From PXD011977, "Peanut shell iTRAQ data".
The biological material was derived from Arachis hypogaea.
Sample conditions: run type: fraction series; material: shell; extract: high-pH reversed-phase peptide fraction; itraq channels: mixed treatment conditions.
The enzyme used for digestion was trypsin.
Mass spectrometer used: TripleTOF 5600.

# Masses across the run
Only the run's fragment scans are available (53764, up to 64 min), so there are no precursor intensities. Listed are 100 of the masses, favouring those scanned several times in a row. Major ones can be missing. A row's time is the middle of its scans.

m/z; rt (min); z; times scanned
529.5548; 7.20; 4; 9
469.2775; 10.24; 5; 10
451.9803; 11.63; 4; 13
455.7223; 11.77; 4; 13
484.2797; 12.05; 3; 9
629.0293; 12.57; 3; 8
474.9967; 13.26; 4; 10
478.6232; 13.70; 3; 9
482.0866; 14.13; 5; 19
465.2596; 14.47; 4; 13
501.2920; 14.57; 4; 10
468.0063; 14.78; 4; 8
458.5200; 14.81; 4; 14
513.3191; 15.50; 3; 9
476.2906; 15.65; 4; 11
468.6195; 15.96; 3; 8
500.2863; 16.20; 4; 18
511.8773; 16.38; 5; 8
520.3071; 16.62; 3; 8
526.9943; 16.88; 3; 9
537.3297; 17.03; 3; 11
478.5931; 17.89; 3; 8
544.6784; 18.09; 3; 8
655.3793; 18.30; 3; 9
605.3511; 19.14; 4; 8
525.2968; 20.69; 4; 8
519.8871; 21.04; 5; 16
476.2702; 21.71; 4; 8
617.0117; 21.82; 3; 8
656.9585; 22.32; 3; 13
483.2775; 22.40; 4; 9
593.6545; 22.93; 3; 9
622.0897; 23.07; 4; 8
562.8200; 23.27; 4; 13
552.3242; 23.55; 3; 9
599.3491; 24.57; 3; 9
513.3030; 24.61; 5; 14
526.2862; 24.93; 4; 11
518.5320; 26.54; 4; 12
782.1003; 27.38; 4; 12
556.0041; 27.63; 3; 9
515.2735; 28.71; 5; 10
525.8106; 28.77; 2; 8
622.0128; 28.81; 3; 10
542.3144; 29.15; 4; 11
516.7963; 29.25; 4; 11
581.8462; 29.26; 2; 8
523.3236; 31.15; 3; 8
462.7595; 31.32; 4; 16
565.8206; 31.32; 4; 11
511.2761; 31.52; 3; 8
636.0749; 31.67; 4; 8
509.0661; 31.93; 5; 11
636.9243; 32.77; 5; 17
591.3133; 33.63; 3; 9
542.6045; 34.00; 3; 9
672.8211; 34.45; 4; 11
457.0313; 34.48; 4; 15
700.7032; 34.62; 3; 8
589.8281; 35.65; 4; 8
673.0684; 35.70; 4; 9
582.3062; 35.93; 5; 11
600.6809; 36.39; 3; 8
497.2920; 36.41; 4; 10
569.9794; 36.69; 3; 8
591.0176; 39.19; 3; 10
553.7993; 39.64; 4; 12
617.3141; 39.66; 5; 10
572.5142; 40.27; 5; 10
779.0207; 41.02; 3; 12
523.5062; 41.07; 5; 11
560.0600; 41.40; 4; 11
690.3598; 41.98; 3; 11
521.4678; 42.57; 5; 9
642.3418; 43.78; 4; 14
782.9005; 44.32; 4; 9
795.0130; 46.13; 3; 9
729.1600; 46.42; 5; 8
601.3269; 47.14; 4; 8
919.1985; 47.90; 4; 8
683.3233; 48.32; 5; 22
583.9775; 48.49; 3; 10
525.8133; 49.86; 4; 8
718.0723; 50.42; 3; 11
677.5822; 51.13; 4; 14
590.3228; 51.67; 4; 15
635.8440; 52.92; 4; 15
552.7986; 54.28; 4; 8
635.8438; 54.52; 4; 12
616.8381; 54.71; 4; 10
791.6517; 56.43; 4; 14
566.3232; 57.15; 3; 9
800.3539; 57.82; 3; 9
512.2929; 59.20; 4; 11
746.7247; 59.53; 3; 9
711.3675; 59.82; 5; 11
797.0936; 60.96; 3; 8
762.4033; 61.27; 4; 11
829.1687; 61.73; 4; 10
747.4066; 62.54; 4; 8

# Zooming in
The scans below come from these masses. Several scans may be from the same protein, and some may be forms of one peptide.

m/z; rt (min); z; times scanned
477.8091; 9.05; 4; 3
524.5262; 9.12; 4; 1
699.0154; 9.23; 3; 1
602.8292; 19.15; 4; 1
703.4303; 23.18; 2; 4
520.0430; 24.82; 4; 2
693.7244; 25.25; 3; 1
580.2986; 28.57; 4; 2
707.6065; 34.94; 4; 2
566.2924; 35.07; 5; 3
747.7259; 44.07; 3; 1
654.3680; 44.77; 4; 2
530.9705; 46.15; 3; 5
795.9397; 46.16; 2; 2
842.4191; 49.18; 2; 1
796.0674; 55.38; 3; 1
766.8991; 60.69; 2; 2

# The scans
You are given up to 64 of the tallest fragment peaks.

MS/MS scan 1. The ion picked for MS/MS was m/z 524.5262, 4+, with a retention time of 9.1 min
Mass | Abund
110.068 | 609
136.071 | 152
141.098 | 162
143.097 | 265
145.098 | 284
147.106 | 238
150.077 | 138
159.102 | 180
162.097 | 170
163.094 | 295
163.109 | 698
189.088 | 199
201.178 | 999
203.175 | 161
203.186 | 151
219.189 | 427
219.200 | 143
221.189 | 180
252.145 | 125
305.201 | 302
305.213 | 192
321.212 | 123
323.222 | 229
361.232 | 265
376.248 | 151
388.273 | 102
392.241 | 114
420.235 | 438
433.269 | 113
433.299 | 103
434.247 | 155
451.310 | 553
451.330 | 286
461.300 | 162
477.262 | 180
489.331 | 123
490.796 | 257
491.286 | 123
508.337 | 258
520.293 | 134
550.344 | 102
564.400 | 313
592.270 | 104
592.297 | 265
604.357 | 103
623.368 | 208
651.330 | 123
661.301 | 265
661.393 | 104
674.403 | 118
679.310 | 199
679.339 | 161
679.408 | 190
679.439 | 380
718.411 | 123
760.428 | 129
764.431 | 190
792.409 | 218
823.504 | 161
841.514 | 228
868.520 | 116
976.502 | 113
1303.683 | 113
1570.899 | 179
Annotation: [(110.07, "imm H"), (592.30, "b3"), (661.30, "b4-H2O"), (508.34, "y2"), (792.41, "b5"), (623.37, "y3"), (679.31, "b4"), (305.21, "cleaved tag"), (477.26, "b2"), (760.43, "y4"), (651.33, "a4"), (1303.68, "y9"), (976.50, "y6")]
Best match: (itraq8)-GDDSLVVESEHDGK(itraq8), probability 99%

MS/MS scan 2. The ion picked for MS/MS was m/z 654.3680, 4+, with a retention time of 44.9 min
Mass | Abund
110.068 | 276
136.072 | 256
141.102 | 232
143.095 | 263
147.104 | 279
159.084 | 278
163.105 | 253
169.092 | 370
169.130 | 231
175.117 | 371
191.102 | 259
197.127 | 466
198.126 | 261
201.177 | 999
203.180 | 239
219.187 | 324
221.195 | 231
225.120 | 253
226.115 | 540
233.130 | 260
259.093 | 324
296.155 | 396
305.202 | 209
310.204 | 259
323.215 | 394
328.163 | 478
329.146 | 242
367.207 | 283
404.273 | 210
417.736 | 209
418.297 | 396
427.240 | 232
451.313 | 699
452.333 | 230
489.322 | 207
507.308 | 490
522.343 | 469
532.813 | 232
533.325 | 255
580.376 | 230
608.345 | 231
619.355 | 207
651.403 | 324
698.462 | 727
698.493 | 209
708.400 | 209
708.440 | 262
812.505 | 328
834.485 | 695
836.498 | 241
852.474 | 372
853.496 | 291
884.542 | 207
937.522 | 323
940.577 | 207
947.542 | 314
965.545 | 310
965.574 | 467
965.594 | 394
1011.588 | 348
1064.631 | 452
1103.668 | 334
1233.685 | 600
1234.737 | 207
Annotation: [(451.31, "y1"), (1233.69, "y10"), (507.31, "b2"), (965.57, "b6"), (1064.63, "b7"), (852.47, "b5"), (651.40, "y3"), (937.52, "y6"), (947.54, "b6-H2O"), (608.35, "y10-H2O^2+"), (1234.74, "b9")]
Best match: (itraq8)-TTPFTLVVAFPAGATQGEAK(itraq8), probability 90%

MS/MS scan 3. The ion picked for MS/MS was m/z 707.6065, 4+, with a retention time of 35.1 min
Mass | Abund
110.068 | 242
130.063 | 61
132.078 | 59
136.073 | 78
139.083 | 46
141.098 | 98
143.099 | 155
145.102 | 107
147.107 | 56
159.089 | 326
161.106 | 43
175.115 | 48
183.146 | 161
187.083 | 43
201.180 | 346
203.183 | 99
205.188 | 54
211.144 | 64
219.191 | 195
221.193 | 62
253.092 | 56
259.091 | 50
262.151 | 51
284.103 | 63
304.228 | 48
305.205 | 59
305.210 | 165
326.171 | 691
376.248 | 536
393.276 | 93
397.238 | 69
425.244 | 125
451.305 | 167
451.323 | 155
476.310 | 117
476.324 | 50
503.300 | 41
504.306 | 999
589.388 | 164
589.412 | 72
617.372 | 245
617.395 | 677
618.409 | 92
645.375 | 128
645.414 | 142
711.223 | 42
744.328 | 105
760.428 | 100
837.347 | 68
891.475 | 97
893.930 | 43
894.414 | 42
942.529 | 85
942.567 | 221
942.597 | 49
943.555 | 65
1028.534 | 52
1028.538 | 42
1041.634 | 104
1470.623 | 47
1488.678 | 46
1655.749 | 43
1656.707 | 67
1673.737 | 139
Annotation: [(504.31, "b2"), (326.17, "internal PLD"), (617.40, "b3"), (376.25, "b1"), (159.09, "imm W"), (942.57, "b6"), (589.39, "a3"), (451.32, "y1"), (645.41, "y3"), (1673.74, "y11"), (425.24, "internal PLDV"), (476.31, "a2"), (744.33, "y10^2+"), (1041.63, "b7"), (760.43, "y4"), (891.48, "y5"), (1656.71, "y11-NH3"), (211.14, "internal IP"), (1028.53, "y6"), (1470.62, "y10-NH3"), (893.93, "y12^2+"), (1655.75, "y11-H2O")]
Best match: (itraq8)-AQIPLDVIWNDDDHMDGHK(itraq8), probability 99%

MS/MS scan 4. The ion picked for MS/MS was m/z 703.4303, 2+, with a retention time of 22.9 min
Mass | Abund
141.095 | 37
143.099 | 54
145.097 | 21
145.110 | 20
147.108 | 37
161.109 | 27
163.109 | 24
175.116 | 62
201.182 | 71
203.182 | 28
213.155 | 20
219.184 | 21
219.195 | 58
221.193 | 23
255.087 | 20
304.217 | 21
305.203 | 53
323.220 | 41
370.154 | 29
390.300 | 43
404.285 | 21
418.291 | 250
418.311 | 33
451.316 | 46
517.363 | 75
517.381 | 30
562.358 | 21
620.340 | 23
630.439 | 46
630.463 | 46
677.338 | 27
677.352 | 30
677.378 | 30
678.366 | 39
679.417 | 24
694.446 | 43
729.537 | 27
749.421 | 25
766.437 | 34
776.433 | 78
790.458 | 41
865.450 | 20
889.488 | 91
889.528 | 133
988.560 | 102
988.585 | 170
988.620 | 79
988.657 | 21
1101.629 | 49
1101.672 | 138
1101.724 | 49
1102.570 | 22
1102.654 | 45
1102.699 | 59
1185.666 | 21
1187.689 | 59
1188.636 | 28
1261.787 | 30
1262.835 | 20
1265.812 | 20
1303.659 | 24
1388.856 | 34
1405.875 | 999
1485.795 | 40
Annotation: [(418.29, "b1"), (988.59, "y10"), (889.53, "y9"), (776.43, "y8"), (517.36, "b2"), (175.12, "y1"), (630.44, "b3"), (390.30, "a1"), (694.45, "parent-H2O^2+"), (677.35, "y7"), (620.34, "y6")]
Best match: (itraq8)-LVLVGSTGTVR, probability 99%

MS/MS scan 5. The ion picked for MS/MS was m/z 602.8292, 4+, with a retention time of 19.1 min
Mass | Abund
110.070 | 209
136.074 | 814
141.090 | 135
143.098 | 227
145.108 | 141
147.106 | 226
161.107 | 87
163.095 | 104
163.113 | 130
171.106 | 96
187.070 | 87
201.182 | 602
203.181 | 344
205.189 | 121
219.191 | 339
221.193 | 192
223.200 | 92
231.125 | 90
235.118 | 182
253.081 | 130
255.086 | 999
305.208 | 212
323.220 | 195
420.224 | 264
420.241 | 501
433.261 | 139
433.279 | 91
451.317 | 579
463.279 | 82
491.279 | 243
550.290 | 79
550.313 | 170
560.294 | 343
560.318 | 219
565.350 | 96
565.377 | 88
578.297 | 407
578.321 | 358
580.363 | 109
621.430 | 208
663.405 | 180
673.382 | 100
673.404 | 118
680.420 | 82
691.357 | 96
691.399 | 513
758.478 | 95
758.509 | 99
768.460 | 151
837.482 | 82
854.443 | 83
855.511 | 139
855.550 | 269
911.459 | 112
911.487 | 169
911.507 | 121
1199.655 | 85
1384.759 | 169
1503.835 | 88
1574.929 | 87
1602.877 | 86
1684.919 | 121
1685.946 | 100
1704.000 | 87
Annotation: [(136.07, "imm Y"), (451.32, "y1"), (691.40, "b4"), (420.24, "b1"), (578.32, "b3"), (560.29, "b3-H2O"), (855.55, "y5"), (491.28, "b2"), (110.07, "imm H"), (621.43, "y3"), (663.41, "a4"), (550.31, "a3"), (1384.76, "y10"), (911.49, "b6"), (673.38, "b4-H2O"), (758.48, "y4"), (854.44, "b5"), (463.28, "a2")]
Best match: (itraq8)-DASLYGLGENTQPHGIK(itraq8), probability 99%

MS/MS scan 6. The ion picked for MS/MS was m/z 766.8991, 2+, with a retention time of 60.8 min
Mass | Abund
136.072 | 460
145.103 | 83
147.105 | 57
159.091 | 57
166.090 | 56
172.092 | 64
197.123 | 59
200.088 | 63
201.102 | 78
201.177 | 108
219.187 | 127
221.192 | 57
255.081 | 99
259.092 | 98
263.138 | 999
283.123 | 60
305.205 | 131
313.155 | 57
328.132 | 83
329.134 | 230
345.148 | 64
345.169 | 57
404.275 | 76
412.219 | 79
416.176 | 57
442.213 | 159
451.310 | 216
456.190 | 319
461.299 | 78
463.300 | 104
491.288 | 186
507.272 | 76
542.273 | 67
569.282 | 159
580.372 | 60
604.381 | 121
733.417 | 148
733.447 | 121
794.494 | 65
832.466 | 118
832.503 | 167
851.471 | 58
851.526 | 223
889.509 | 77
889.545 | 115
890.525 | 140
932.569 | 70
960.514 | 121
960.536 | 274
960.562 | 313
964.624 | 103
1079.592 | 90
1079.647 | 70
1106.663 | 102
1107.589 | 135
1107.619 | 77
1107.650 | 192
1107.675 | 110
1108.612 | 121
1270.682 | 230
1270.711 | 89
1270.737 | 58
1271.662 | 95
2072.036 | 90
Annotation: [(263.14, "y2"), (960.54, "b6"), (1270.68, "b8"), (491.29, "b1"), (832.50, "b4"), (733.42, "b3"), (604.38, "b2"), (463.30, "a1"), (889.51, "b5"), (1107.62, "b7"), (159.09, "imm W")]
Best match: (itraq8)-WIEVGAFYPF, probability 99%

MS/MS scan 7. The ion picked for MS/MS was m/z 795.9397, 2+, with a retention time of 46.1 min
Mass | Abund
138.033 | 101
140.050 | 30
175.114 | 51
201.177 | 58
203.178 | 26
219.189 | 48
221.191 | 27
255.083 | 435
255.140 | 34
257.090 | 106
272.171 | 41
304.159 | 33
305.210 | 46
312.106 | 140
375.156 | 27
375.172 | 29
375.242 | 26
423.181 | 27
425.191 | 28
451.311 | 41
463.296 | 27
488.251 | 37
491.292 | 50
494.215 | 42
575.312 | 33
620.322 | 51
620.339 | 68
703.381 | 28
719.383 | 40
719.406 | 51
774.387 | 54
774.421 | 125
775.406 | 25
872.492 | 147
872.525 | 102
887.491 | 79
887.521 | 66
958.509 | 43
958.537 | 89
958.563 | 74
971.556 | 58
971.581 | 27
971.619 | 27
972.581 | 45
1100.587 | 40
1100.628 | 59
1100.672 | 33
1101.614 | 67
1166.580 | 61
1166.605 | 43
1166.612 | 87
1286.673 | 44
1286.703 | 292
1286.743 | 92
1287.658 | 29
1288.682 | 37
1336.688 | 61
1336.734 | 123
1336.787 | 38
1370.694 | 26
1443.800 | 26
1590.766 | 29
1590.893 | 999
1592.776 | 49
Annotation: [(1590.89, "parent"), (872.49, "y7"), (620.34, "b2"), (1100.63, "y9"), (971.56, "y8"), (719.41, "b3"), (491.29, "b1"), (272.17, "y2"), (463.30, "a1")]
Best match: (itraq8)-WEVPYNLLPR, probability 90%

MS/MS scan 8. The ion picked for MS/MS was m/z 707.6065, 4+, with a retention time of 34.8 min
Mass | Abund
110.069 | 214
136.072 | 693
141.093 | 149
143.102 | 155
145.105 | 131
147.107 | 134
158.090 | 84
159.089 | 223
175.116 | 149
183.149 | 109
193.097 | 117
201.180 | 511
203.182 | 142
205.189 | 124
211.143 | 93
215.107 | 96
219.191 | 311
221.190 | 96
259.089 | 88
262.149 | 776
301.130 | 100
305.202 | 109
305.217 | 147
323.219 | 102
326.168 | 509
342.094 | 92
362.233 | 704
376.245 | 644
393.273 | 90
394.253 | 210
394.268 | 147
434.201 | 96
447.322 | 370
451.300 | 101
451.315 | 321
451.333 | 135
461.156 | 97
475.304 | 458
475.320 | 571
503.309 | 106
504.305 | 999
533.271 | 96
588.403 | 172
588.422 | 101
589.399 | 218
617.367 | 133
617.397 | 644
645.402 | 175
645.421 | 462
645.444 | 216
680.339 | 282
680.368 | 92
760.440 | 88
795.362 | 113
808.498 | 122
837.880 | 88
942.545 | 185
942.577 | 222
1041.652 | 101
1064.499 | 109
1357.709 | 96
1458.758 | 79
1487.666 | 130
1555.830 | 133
Same precursor as scan 3 and at about the same time. The peaks in common include that scan's b1, b2, b3, b6, y1, y3 and y4.
Annotation: [(504.31, "b2"), (617.40, "b3"), (376.25, "b1"), (326.17, "internal PLD"), (451.32, "y1"), (159.09, "imm W"), (589.40, "a3"), (110.07, "imm H"), (942.55, "b6"), (645.40, "y3"), (1487.67, "y10"), (760.44, "y4")]
Best match: (itraq8)-AQIPLDVIWNDDDHMDGHK(itraq8), probability 90%

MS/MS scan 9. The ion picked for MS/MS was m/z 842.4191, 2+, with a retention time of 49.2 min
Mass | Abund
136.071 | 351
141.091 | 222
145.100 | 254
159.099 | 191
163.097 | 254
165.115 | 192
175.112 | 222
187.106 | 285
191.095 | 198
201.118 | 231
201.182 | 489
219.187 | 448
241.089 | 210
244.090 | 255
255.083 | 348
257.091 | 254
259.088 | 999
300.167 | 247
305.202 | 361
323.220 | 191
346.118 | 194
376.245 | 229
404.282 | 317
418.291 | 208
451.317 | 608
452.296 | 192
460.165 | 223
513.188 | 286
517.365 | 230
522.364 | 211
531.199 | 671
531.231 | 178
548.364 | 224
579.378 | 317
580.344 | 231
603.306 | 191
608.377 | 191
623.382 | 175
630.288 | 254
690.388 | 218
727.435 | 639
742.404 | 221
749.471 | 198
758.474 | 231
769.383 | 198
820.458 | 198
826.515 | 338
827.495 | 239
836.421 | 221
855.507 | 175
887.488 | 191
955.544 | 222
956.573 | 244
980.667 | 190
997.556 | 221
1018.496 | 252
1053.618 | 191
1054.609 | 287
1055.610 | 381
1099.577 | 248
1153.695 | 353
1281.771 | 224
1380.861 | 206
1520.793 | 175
Annotation: no assignments
Best match: not identified

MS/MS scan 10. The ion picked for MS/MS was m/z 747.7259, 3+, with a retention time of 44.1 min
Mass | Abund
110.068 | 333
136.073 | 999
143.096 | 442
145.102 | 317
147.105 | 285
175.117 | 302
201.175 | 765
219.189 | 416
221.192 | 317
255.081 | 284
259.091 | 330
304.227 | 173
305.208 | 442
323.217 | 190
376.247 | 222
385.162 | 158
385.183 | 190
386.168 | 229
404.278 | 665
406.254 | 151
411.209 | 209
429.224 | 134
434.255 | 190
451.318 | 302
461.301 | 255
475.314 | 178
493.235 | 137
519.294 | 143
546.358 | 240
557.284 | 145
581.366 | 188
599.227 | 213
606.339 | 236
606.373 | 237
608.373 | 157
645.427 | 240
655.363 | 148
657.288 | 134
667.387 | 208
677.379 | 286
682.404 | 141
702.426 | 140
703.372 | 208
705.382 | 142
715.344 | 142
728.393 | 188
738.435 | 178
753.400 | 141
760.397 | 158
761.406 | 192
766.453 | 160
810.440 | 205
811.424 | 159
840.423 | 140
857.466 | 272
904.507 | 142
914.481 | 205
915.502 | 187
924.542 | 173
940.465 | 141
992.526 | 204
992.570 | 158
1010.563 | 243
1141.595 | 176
Annotation: [(404.28, "b1"), (175.12, "y1"), (1010.56, "b7"), (606.34, "b3"), (703.37, "y7"), (810.44, "b5"), (914.48, "y10"), (992.53, "b7-H2O"), (760.40, "y8"), (519.29, "y5"), (753.40, "b4"), (840.42, "y9-NH3"), (429.22, "y9^2+")]
Best match: (itraq8)-VSDFGLSVFAGPGPSTSGVR, probability 99%

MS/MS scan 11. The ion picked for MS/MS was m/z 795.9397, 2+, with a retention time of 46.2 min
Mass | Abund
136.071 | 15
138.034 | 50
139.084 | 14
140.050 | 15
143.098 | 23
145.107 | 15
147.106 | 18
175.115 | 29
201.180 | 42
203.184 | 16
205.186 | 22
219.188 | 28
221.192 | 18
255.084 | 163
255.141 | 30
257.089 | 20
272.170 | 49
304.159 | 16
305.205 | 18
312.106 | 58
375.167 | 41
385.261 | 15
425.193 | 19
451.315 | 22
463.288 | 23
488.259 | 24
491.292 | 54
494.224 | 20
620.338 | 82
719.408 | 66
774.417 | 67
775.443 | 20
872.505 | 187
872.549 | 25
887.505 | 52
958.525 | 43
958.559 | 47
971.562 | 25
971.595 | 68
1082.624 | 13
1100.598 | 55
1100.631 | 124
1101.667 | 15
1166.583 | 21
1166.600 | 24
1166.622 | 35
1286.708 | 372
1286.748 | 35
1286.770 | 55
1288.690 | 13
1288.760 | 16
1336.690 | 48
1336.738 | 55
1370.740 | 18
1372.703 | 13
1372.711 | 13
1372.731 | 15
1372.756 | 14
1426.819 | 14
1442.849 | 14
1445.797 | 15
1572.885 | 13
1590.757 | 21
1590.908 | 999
Same precursor as scan 7 and at about the same time. Shared peaks include scan 7's b1, b2, b3, y2, y7 and y8.
Annotation: [(872.51, "y7"), (620.34, "b2"), (719.41, "b3"), (1100.60, "y9"), (491.29, "b1"), (272.17, "y2"), (255.14, "y2-NH3"), (971.56, "y8"), (463.29, "a1"), (775.44, "y6"), (385.26, "y3")]
Best match: (itraq8)-WEVPYNLLPR, probability 99%

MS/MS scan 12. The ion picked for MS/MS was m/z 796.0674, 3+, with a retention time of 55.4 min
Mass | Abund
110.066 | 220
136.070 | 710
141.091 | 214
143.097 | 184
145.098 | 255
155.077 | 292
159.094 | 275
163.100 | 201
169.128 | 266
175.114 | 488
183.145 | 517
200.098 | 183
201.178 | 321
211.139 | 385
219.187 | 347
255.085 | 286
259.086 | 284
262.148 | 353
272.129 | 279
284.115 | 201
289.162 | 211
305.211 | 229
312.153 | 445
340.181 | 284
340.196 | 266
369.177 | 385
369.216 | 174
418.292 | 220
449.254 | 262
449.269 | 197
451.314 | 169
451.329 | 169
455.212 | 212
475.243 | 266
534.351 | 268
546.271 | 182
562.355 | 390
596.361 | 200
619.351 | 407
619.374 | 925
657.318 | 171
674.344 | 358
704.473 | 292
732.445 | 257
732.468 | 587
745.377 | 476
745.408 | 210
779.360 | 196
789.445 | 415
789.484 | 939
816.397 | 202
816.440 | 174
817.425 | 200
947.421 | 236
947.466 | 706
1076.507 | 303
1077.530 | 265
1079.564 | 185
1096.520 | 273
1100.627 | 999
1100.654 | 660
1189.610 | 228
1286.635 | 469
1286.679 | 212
Annotation: [(1100.63, "b9"), (789.48, "b6"), (619.37, "b4"), (947.47, "y8"), (745.38, "y6"), (1286.64, "y11"), (562.36, "b3"), (369.18, "internal GPVD"), (674.34, "y5"), (1076.51, "y9"), (159.09, "imm W"), (534.35, "a3"), (475.24, "y3"), (732.45, "b5"), (455.21, "internal DPLE"), (289.16, "y2"), (816.40, "y7"), (449.27, "b2"), (546.27, "y4"), (657.32, "y5-NH3")]
Best match: (itraq8)-SGLGLGPVDPLEMAAQAWNR, probability 99%

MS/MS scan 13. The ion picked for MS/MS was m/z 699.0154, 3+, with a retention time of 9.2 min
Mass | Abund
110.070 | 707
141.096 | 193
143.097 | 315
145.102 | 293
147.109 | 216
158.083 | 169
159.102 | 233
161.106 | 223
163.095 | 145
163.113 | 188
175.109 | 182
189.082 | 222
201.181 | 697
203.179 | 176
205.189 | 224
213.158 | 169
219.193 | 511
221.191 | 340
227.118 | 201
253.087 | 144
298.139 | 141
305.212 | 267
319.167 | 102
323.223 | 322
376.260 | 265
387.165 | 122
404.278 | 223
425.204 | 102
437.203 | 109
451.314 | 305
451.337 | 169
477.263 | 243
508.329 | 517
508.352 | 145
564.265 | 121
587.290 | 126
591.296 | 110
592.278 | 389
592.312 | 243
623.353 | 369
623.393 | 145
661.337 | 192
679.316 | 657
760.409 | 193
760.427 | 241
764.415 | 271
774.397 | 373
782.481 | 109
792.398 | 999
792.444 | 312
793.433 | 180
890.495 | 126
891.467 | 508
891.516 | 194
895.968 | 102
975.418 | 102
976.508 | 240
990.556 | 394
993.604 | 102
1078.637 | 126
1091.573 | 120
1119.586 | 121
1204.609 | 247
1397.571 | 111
Same neutral mass as scan 1, at another charge and at about the same time. Recurring here: scan 1's b2, b4, b5, y4 and y6.
Annotation: [(792.40, "b5"), (110.07, "imm H"), (679.32, "b4"), (891.47, "b6"), (990.56, "b7"), (592.28, "b3"), (774.40, "b5-H2O"), (451.31, "y1"), (305.21, "cleaved tag"), (1204.61, "y8"), (477.26, "b2"), (760.43, "y4"), (976.51, "y6"), (1119.59, "b8")]
Best match: (itraq8)-GDDSLVVESEHDGK(itraq8), probability 99%

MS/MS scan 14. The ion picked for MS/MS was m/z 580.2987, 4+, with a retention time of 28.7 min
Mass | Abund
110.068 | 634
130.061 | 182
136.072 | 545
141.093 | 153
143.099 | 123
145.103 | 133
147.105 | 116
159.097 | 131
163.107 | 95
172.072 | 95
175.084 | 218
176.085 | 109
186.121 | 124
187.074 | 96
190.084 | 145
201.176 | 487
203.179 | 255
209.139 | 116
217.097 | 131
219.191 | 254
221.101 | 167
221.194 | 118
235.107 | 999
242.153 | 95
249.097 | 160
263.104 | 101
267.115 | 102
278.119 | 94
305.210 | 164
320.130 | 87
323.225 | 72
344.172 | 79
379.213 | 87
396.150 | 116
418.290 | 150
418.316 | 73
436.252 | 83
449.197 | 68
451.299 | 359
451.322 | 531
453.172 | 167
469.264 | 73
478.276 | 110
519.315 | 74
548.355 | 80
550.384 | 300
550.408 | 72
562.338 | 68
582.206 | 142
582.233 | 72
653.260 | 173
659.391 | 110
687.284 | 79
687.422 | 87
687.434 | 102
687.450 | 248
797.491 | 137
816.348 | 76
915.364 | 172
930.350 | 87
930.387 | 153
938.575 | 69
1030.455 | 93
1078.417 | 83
Annotation: [(235.11, "a2"), (451.32, "y1"), (550.38, "y2"), (687.45, "y3"), (915.36, "b8"), (263.10, "b2"), (320.13, "b3"), (379.21, "internal LQH"), (1078.42, "b9"), (687.28, "b12-NH3^2+")]
Best match: DFGEEHEAYNVVLQHVK(itraq8), probability 80%

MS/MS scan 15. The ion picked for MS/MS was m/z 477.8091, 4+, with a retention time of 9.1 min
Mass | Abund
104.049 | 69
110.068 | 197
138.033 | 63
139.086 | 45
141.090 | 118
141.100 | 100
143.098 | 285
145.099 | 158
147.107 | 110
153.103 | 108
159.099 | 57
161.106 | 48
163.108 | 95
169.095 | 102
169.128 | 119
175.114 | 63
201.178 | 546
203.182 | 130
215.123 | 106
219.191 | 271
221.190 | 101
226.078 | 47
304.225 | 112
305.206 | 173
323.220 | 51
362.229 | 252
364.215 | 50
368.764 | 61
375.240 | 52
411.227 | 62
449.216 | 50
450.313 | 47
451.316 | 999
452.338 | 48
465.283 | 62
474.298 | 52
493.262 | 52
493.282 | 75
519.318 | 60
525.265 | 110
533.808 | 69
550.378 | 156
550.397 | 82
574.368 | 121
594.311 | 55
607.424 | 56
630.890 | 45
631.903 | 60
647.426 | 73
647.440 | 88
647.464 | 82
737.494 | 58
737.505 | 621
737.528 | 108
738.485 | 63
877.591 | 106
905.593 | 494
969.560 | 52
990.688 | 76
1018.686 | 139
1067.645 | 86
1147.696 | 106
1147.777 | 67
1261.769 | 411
Annotation: [(451.32, "y1"), (737.51, "b1"), (905.59, "b3"), (1261.77, "b6"), (550.38, "y2"), (1018.69, "b4"), (574.37, "b5^2+"), (525.27, "internal PAIEN"), (877.59, "a3"), (647.44, "y3"), (990.69, "a4")]
Best match: (itraq8)-K(itraq8)PAIENPVK(itraq8), probability 99%

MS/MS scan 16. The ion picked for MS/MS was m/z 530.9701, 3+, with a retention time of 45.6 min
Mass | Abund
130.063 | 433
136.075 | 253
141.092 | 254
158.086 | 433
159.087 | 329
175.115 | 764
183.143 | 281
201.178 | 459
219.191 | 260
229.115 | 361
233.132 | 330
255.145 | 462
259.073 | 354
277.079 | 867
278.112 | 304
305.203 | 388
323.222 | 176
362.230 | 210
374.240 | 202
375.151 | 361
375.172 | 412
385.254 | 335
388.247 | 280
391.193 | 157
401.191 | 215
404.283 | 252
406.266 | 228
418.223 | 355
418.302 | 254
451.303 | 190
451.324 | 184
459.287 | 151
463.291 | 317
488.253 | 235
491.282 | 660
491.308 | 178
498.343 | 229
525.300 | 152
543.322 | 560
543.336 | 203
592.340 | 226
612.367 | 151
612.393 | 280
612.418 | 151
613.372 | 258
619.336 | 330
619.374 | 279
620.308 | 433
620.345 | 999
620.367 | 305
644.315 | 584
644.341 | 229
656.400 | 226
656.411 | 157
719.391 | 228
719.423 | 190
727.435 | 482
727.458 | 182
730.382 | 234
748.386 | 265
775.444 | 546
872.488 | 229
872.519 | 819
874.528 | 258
Same neutral mass as scan 7, at another charge. The peaks in common include scan 7's b2, b3 and y7.
Annotation: [(620.35, "b2"), (775.44, "y6"), (255.15, "y2-NH3"), (385.25, "y3"), (463.29, "a1"), (612.39, "y5"), (136.08, "imm Y"), (498.34, "y4"), (872.49, "y7"), (719.39, "b3"), (592.34, "a2"), (525.30, "parent-NH3^3+")]
Best match: (itraq8)-WEVPYNLLPR, probability 99%

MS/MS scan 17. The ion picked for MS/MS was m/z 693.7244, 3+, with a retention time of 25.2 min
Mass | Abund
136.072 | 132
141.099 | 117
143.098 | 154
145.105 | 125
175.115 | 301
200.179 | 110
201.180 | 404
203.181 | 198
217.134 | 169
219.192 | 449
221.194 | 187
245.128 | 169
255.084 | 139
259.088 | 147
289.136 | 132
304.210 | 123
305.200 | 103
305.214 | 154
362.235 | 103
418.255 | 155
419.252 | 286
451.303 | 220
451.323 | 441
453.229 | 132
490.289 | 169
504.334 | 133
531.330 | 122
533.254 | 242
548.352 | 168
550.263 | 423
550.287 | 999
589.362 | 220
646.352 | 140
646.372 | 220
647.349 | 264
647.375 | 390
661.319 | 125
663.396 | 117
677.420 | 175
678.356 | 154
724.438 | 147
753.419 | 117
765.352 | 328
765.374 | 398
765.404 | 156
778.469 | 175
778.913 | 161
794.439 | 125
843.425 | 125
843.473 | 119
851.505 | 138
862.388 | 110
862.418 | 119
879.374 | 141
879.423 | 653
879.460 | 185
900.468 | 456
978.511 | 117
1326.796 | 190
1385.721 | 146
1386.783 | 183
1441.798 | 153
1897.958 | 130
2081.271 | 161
Annotation: [(451.32, "y1"), (589.36, "b3"), (677.42, "y3"), (778.47, "y4"), (490.29, "b2"), (305.21, "cleaved tag"), (851.51, "b5"), (794.44, "y11^2+"), (362.24, "b1")]
Best match: (itraq8)-GQVYVFDSVTPEK(itraq8) with an M+2 precursor, probability 75%

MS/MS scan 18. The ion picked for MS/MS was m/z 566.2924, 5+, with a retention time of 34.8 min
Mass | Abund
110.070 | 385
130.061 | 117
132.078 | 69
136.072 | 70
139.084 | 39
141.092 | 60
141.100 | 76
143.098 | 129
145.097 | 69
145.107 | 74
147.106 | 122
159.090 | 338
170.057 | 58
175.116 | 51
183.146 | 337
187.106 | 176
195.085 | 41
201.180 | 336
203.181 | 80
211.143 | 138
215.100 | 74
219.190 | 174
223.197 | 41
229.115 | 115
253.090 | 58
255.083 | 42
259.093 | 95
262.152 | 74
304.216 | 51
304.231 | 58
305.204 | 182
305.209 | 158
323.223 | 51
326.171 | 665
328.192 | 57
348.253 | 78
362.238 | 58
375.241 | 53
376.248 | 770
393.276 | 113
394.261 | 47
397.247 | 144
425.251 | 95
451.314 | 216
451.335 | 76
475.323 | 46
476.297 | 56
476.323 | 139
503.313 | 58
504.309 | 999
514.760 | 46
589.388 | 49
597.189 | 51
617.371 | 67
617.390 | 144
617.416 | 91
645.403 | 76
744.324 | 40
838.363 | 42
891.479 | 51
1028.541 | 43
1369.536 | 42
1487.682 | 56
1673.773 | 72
The same neutral mass as scan 3, at another charge and at about the same time. Shared peaks include scan 3's b1, b2, b3, y1, y3, y5, y6 and y10^2+.
Annotation: [(504.31, "b2"), (376.25, "b1"), (326.17, "internal PLD"), (110.07, "imm H"), (159.09, "imm W"), (451.31, "y1"), (305.21, "cleaved tag"), (617.39, "b3"), (348.25, "a1"), (645.40, "y3"), (891.48, "y5"), (589.39, "a3"), (514.76, "y6^2+"), (1028.54, "y6"), (744.32, "y10^2+")]
Best match: (itraq8)-AQIPLDVIWNDDDHMDGHK(itraq8), probability 90%

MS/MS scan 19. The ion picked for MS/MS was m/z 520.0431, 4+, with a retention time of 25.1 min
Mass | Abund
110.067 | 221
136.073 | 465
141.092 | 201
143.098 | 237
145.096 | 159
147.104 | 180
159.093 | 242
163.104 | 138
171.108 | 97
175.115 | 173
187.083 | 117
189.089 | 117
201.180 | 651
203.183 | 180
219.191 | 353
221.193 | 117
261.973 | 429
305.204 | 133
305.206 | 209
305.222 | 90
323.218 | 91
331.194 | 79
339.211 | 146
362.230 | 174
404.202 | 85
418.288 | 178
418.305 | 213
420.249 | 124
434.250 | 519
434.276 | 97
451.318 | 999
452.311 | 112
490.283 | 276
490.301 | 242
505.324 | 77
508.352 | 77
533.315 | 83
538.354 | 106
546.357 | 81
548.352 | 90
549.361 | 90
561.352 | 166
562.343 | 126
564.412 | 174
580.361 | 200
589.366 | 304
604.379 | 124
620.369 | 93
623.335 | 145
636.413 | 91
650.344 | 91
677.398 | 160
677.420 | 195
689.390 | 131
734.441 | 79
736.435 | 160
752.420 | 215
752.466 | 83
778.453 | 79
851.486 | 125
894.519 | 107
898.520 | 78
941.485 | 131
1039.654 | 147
Annotation: [(451.32, "y1"), (589.37, "b3"), (490.30, "b2"), (752.42, "b4"), (580.36, "y2"), (677.42, "y3"), (362.23, "b1"), (339.21, "y3^2+"), (562.34, "y2-H2O"), (851.49, "b5"), (778.45, "y4")]
Best match: (itraq8)-GQVYVFDSVTPEK(itraq8), probability 99%

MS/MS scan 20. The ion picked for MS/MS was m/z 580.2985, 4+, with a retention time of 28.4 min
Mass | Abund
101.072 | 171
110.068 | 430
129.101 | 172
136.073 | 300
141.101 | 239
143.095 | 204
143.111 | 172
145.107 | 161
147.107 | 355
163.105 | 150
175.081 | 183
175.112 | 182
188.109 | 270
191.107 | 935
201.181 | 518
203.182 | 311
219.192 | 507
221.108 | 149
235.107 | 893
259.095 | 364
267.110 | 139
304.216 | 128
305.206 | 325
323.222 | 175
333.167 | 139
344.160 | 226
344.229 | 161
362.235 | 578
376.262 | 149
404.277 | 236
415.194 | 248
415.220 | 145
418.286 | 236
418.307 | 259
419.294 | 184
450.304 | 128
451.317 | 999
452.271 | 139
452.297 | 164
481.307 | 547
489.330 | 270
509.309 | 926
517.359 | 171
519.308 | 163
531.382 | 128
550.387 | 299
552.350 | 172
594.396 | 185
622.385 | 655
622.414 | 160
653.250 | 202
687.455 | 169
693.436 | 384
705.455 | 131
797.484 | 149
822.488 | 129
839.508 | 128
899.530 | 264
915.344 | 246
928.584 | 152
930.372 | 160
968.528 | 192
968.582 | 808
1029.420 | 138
Annotation: [(451.32, "y1"), (235.11, "a2"), (110.07, "imm H"), (136.07, "imm Y"), (550.39, "y2"), (915.34, "b8"), (101.07, "imm Q"), (687.46, "y3"), (344.23, "y3^2+"), (928.58, "y5")]
Best match: DFGEEHEAYNVVLQHVK(itraq8), probability 60%

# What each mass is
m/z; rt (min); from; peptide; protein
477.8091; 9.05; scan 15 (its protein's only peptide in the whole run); (itraq8)-K(itraq8)PAIENPVK(itraq8); Transmembrane 9 superfamily member (A0A444X5Y2) (rests on one peptide)
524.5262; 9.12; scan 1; (itraq8)-GDDSLVVESEHDGK(itraq8); AIG1-type G domain-containing protein (A0A444ZX02)
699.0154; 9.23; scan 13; (itraq8)-GDDSLVVESEHDGK(itraq8); AIG1-type G domain-containing protein (A0A444ZX02)
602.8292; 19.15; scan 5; (itraq8)-DASLYGLGENTQPHGIK(itraq8); Alpha-xylosidase (A0A445D029)
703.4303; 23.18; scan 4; (itraq8)-LVLVGSTGTVR; AIG1-type G domain-containing protein (A0A444ZX02)
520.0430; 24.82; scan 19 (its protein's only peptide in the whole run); (itraq8)-GQVYVFDSVTPEK(itraq8); GATA transcription factor (A0A445BTU3) (rests on one peptide)
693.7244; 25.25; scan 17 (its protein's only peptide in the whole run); (itraq8)-GQVYVFDSVTPEK(itraq8) with an M+2 precursor (uncertain); GATA transcription factor (A0A445BTU3), if the peptide is right (rests on one peptide)
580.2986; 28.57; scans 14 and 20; DFGEEHEAYNVVLQHVK(itraq8) (uncertain); 40S ribosomal protein S12 (A0A444XBV0), if the peptide is right
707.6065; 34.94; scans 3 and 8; (itraq8)-AQIPLDVIWNDDDHMDGHK(itraq8); Alpha-xylosidase (A0A445D029)
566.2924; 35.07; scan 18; (itraq8)-AQIPLDVIWNDDDHMDGHK(itraq8); Alpha-xylosidase (A0A445D029)
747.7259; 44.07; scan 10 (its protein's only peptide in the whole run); (itraq8)-VSDFGLSVFAGPGPSTSGVR; Putative leucine-rich repeat receptor-like protein kinase (A0A444XW44) (rests on one peptide)
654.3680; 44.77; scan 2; (itraq8)-TTPFTLVVAFPAGATQGEAK(itraq8); a variant or close relative of Alpha-xylosidase (A0A445D029)
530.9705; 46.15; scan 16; (itraq8)-WEVPYNLLPR; Alpha-xylosidase (A0A445D029)
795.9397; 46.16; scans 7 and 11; (itraq8)-WEVPYNLLPR; Alpha-xylosidase (A0A445D029)
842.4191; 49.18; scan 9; unknown; -
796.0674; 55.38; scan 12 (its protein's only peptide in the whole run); (itraq8)-SGLGLGPVDPLEMAAQAWNR; Uncharacterized protein (A0A445BPY0) (rests on one peptide)
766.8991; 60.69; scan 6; (itraq8)-WIEVGAFYPF; Alpha-xylosidase (A0A445D029)

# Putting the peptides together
- Scans 1, 4 and 13: 2 peptides of AIG1-type G domain-containing protein (Ahy_B03g063372, A0A444ZX02). These scans cover residues 208-221 and 1098-1108 of its 1219 residues.
- Scans 2, 3, 5, 6, 7, 8, 11, 16 and 18: 5 peptides of Alpha-xylosidase (Ahy_A05g022241, A0A445D029) or of its close relatives.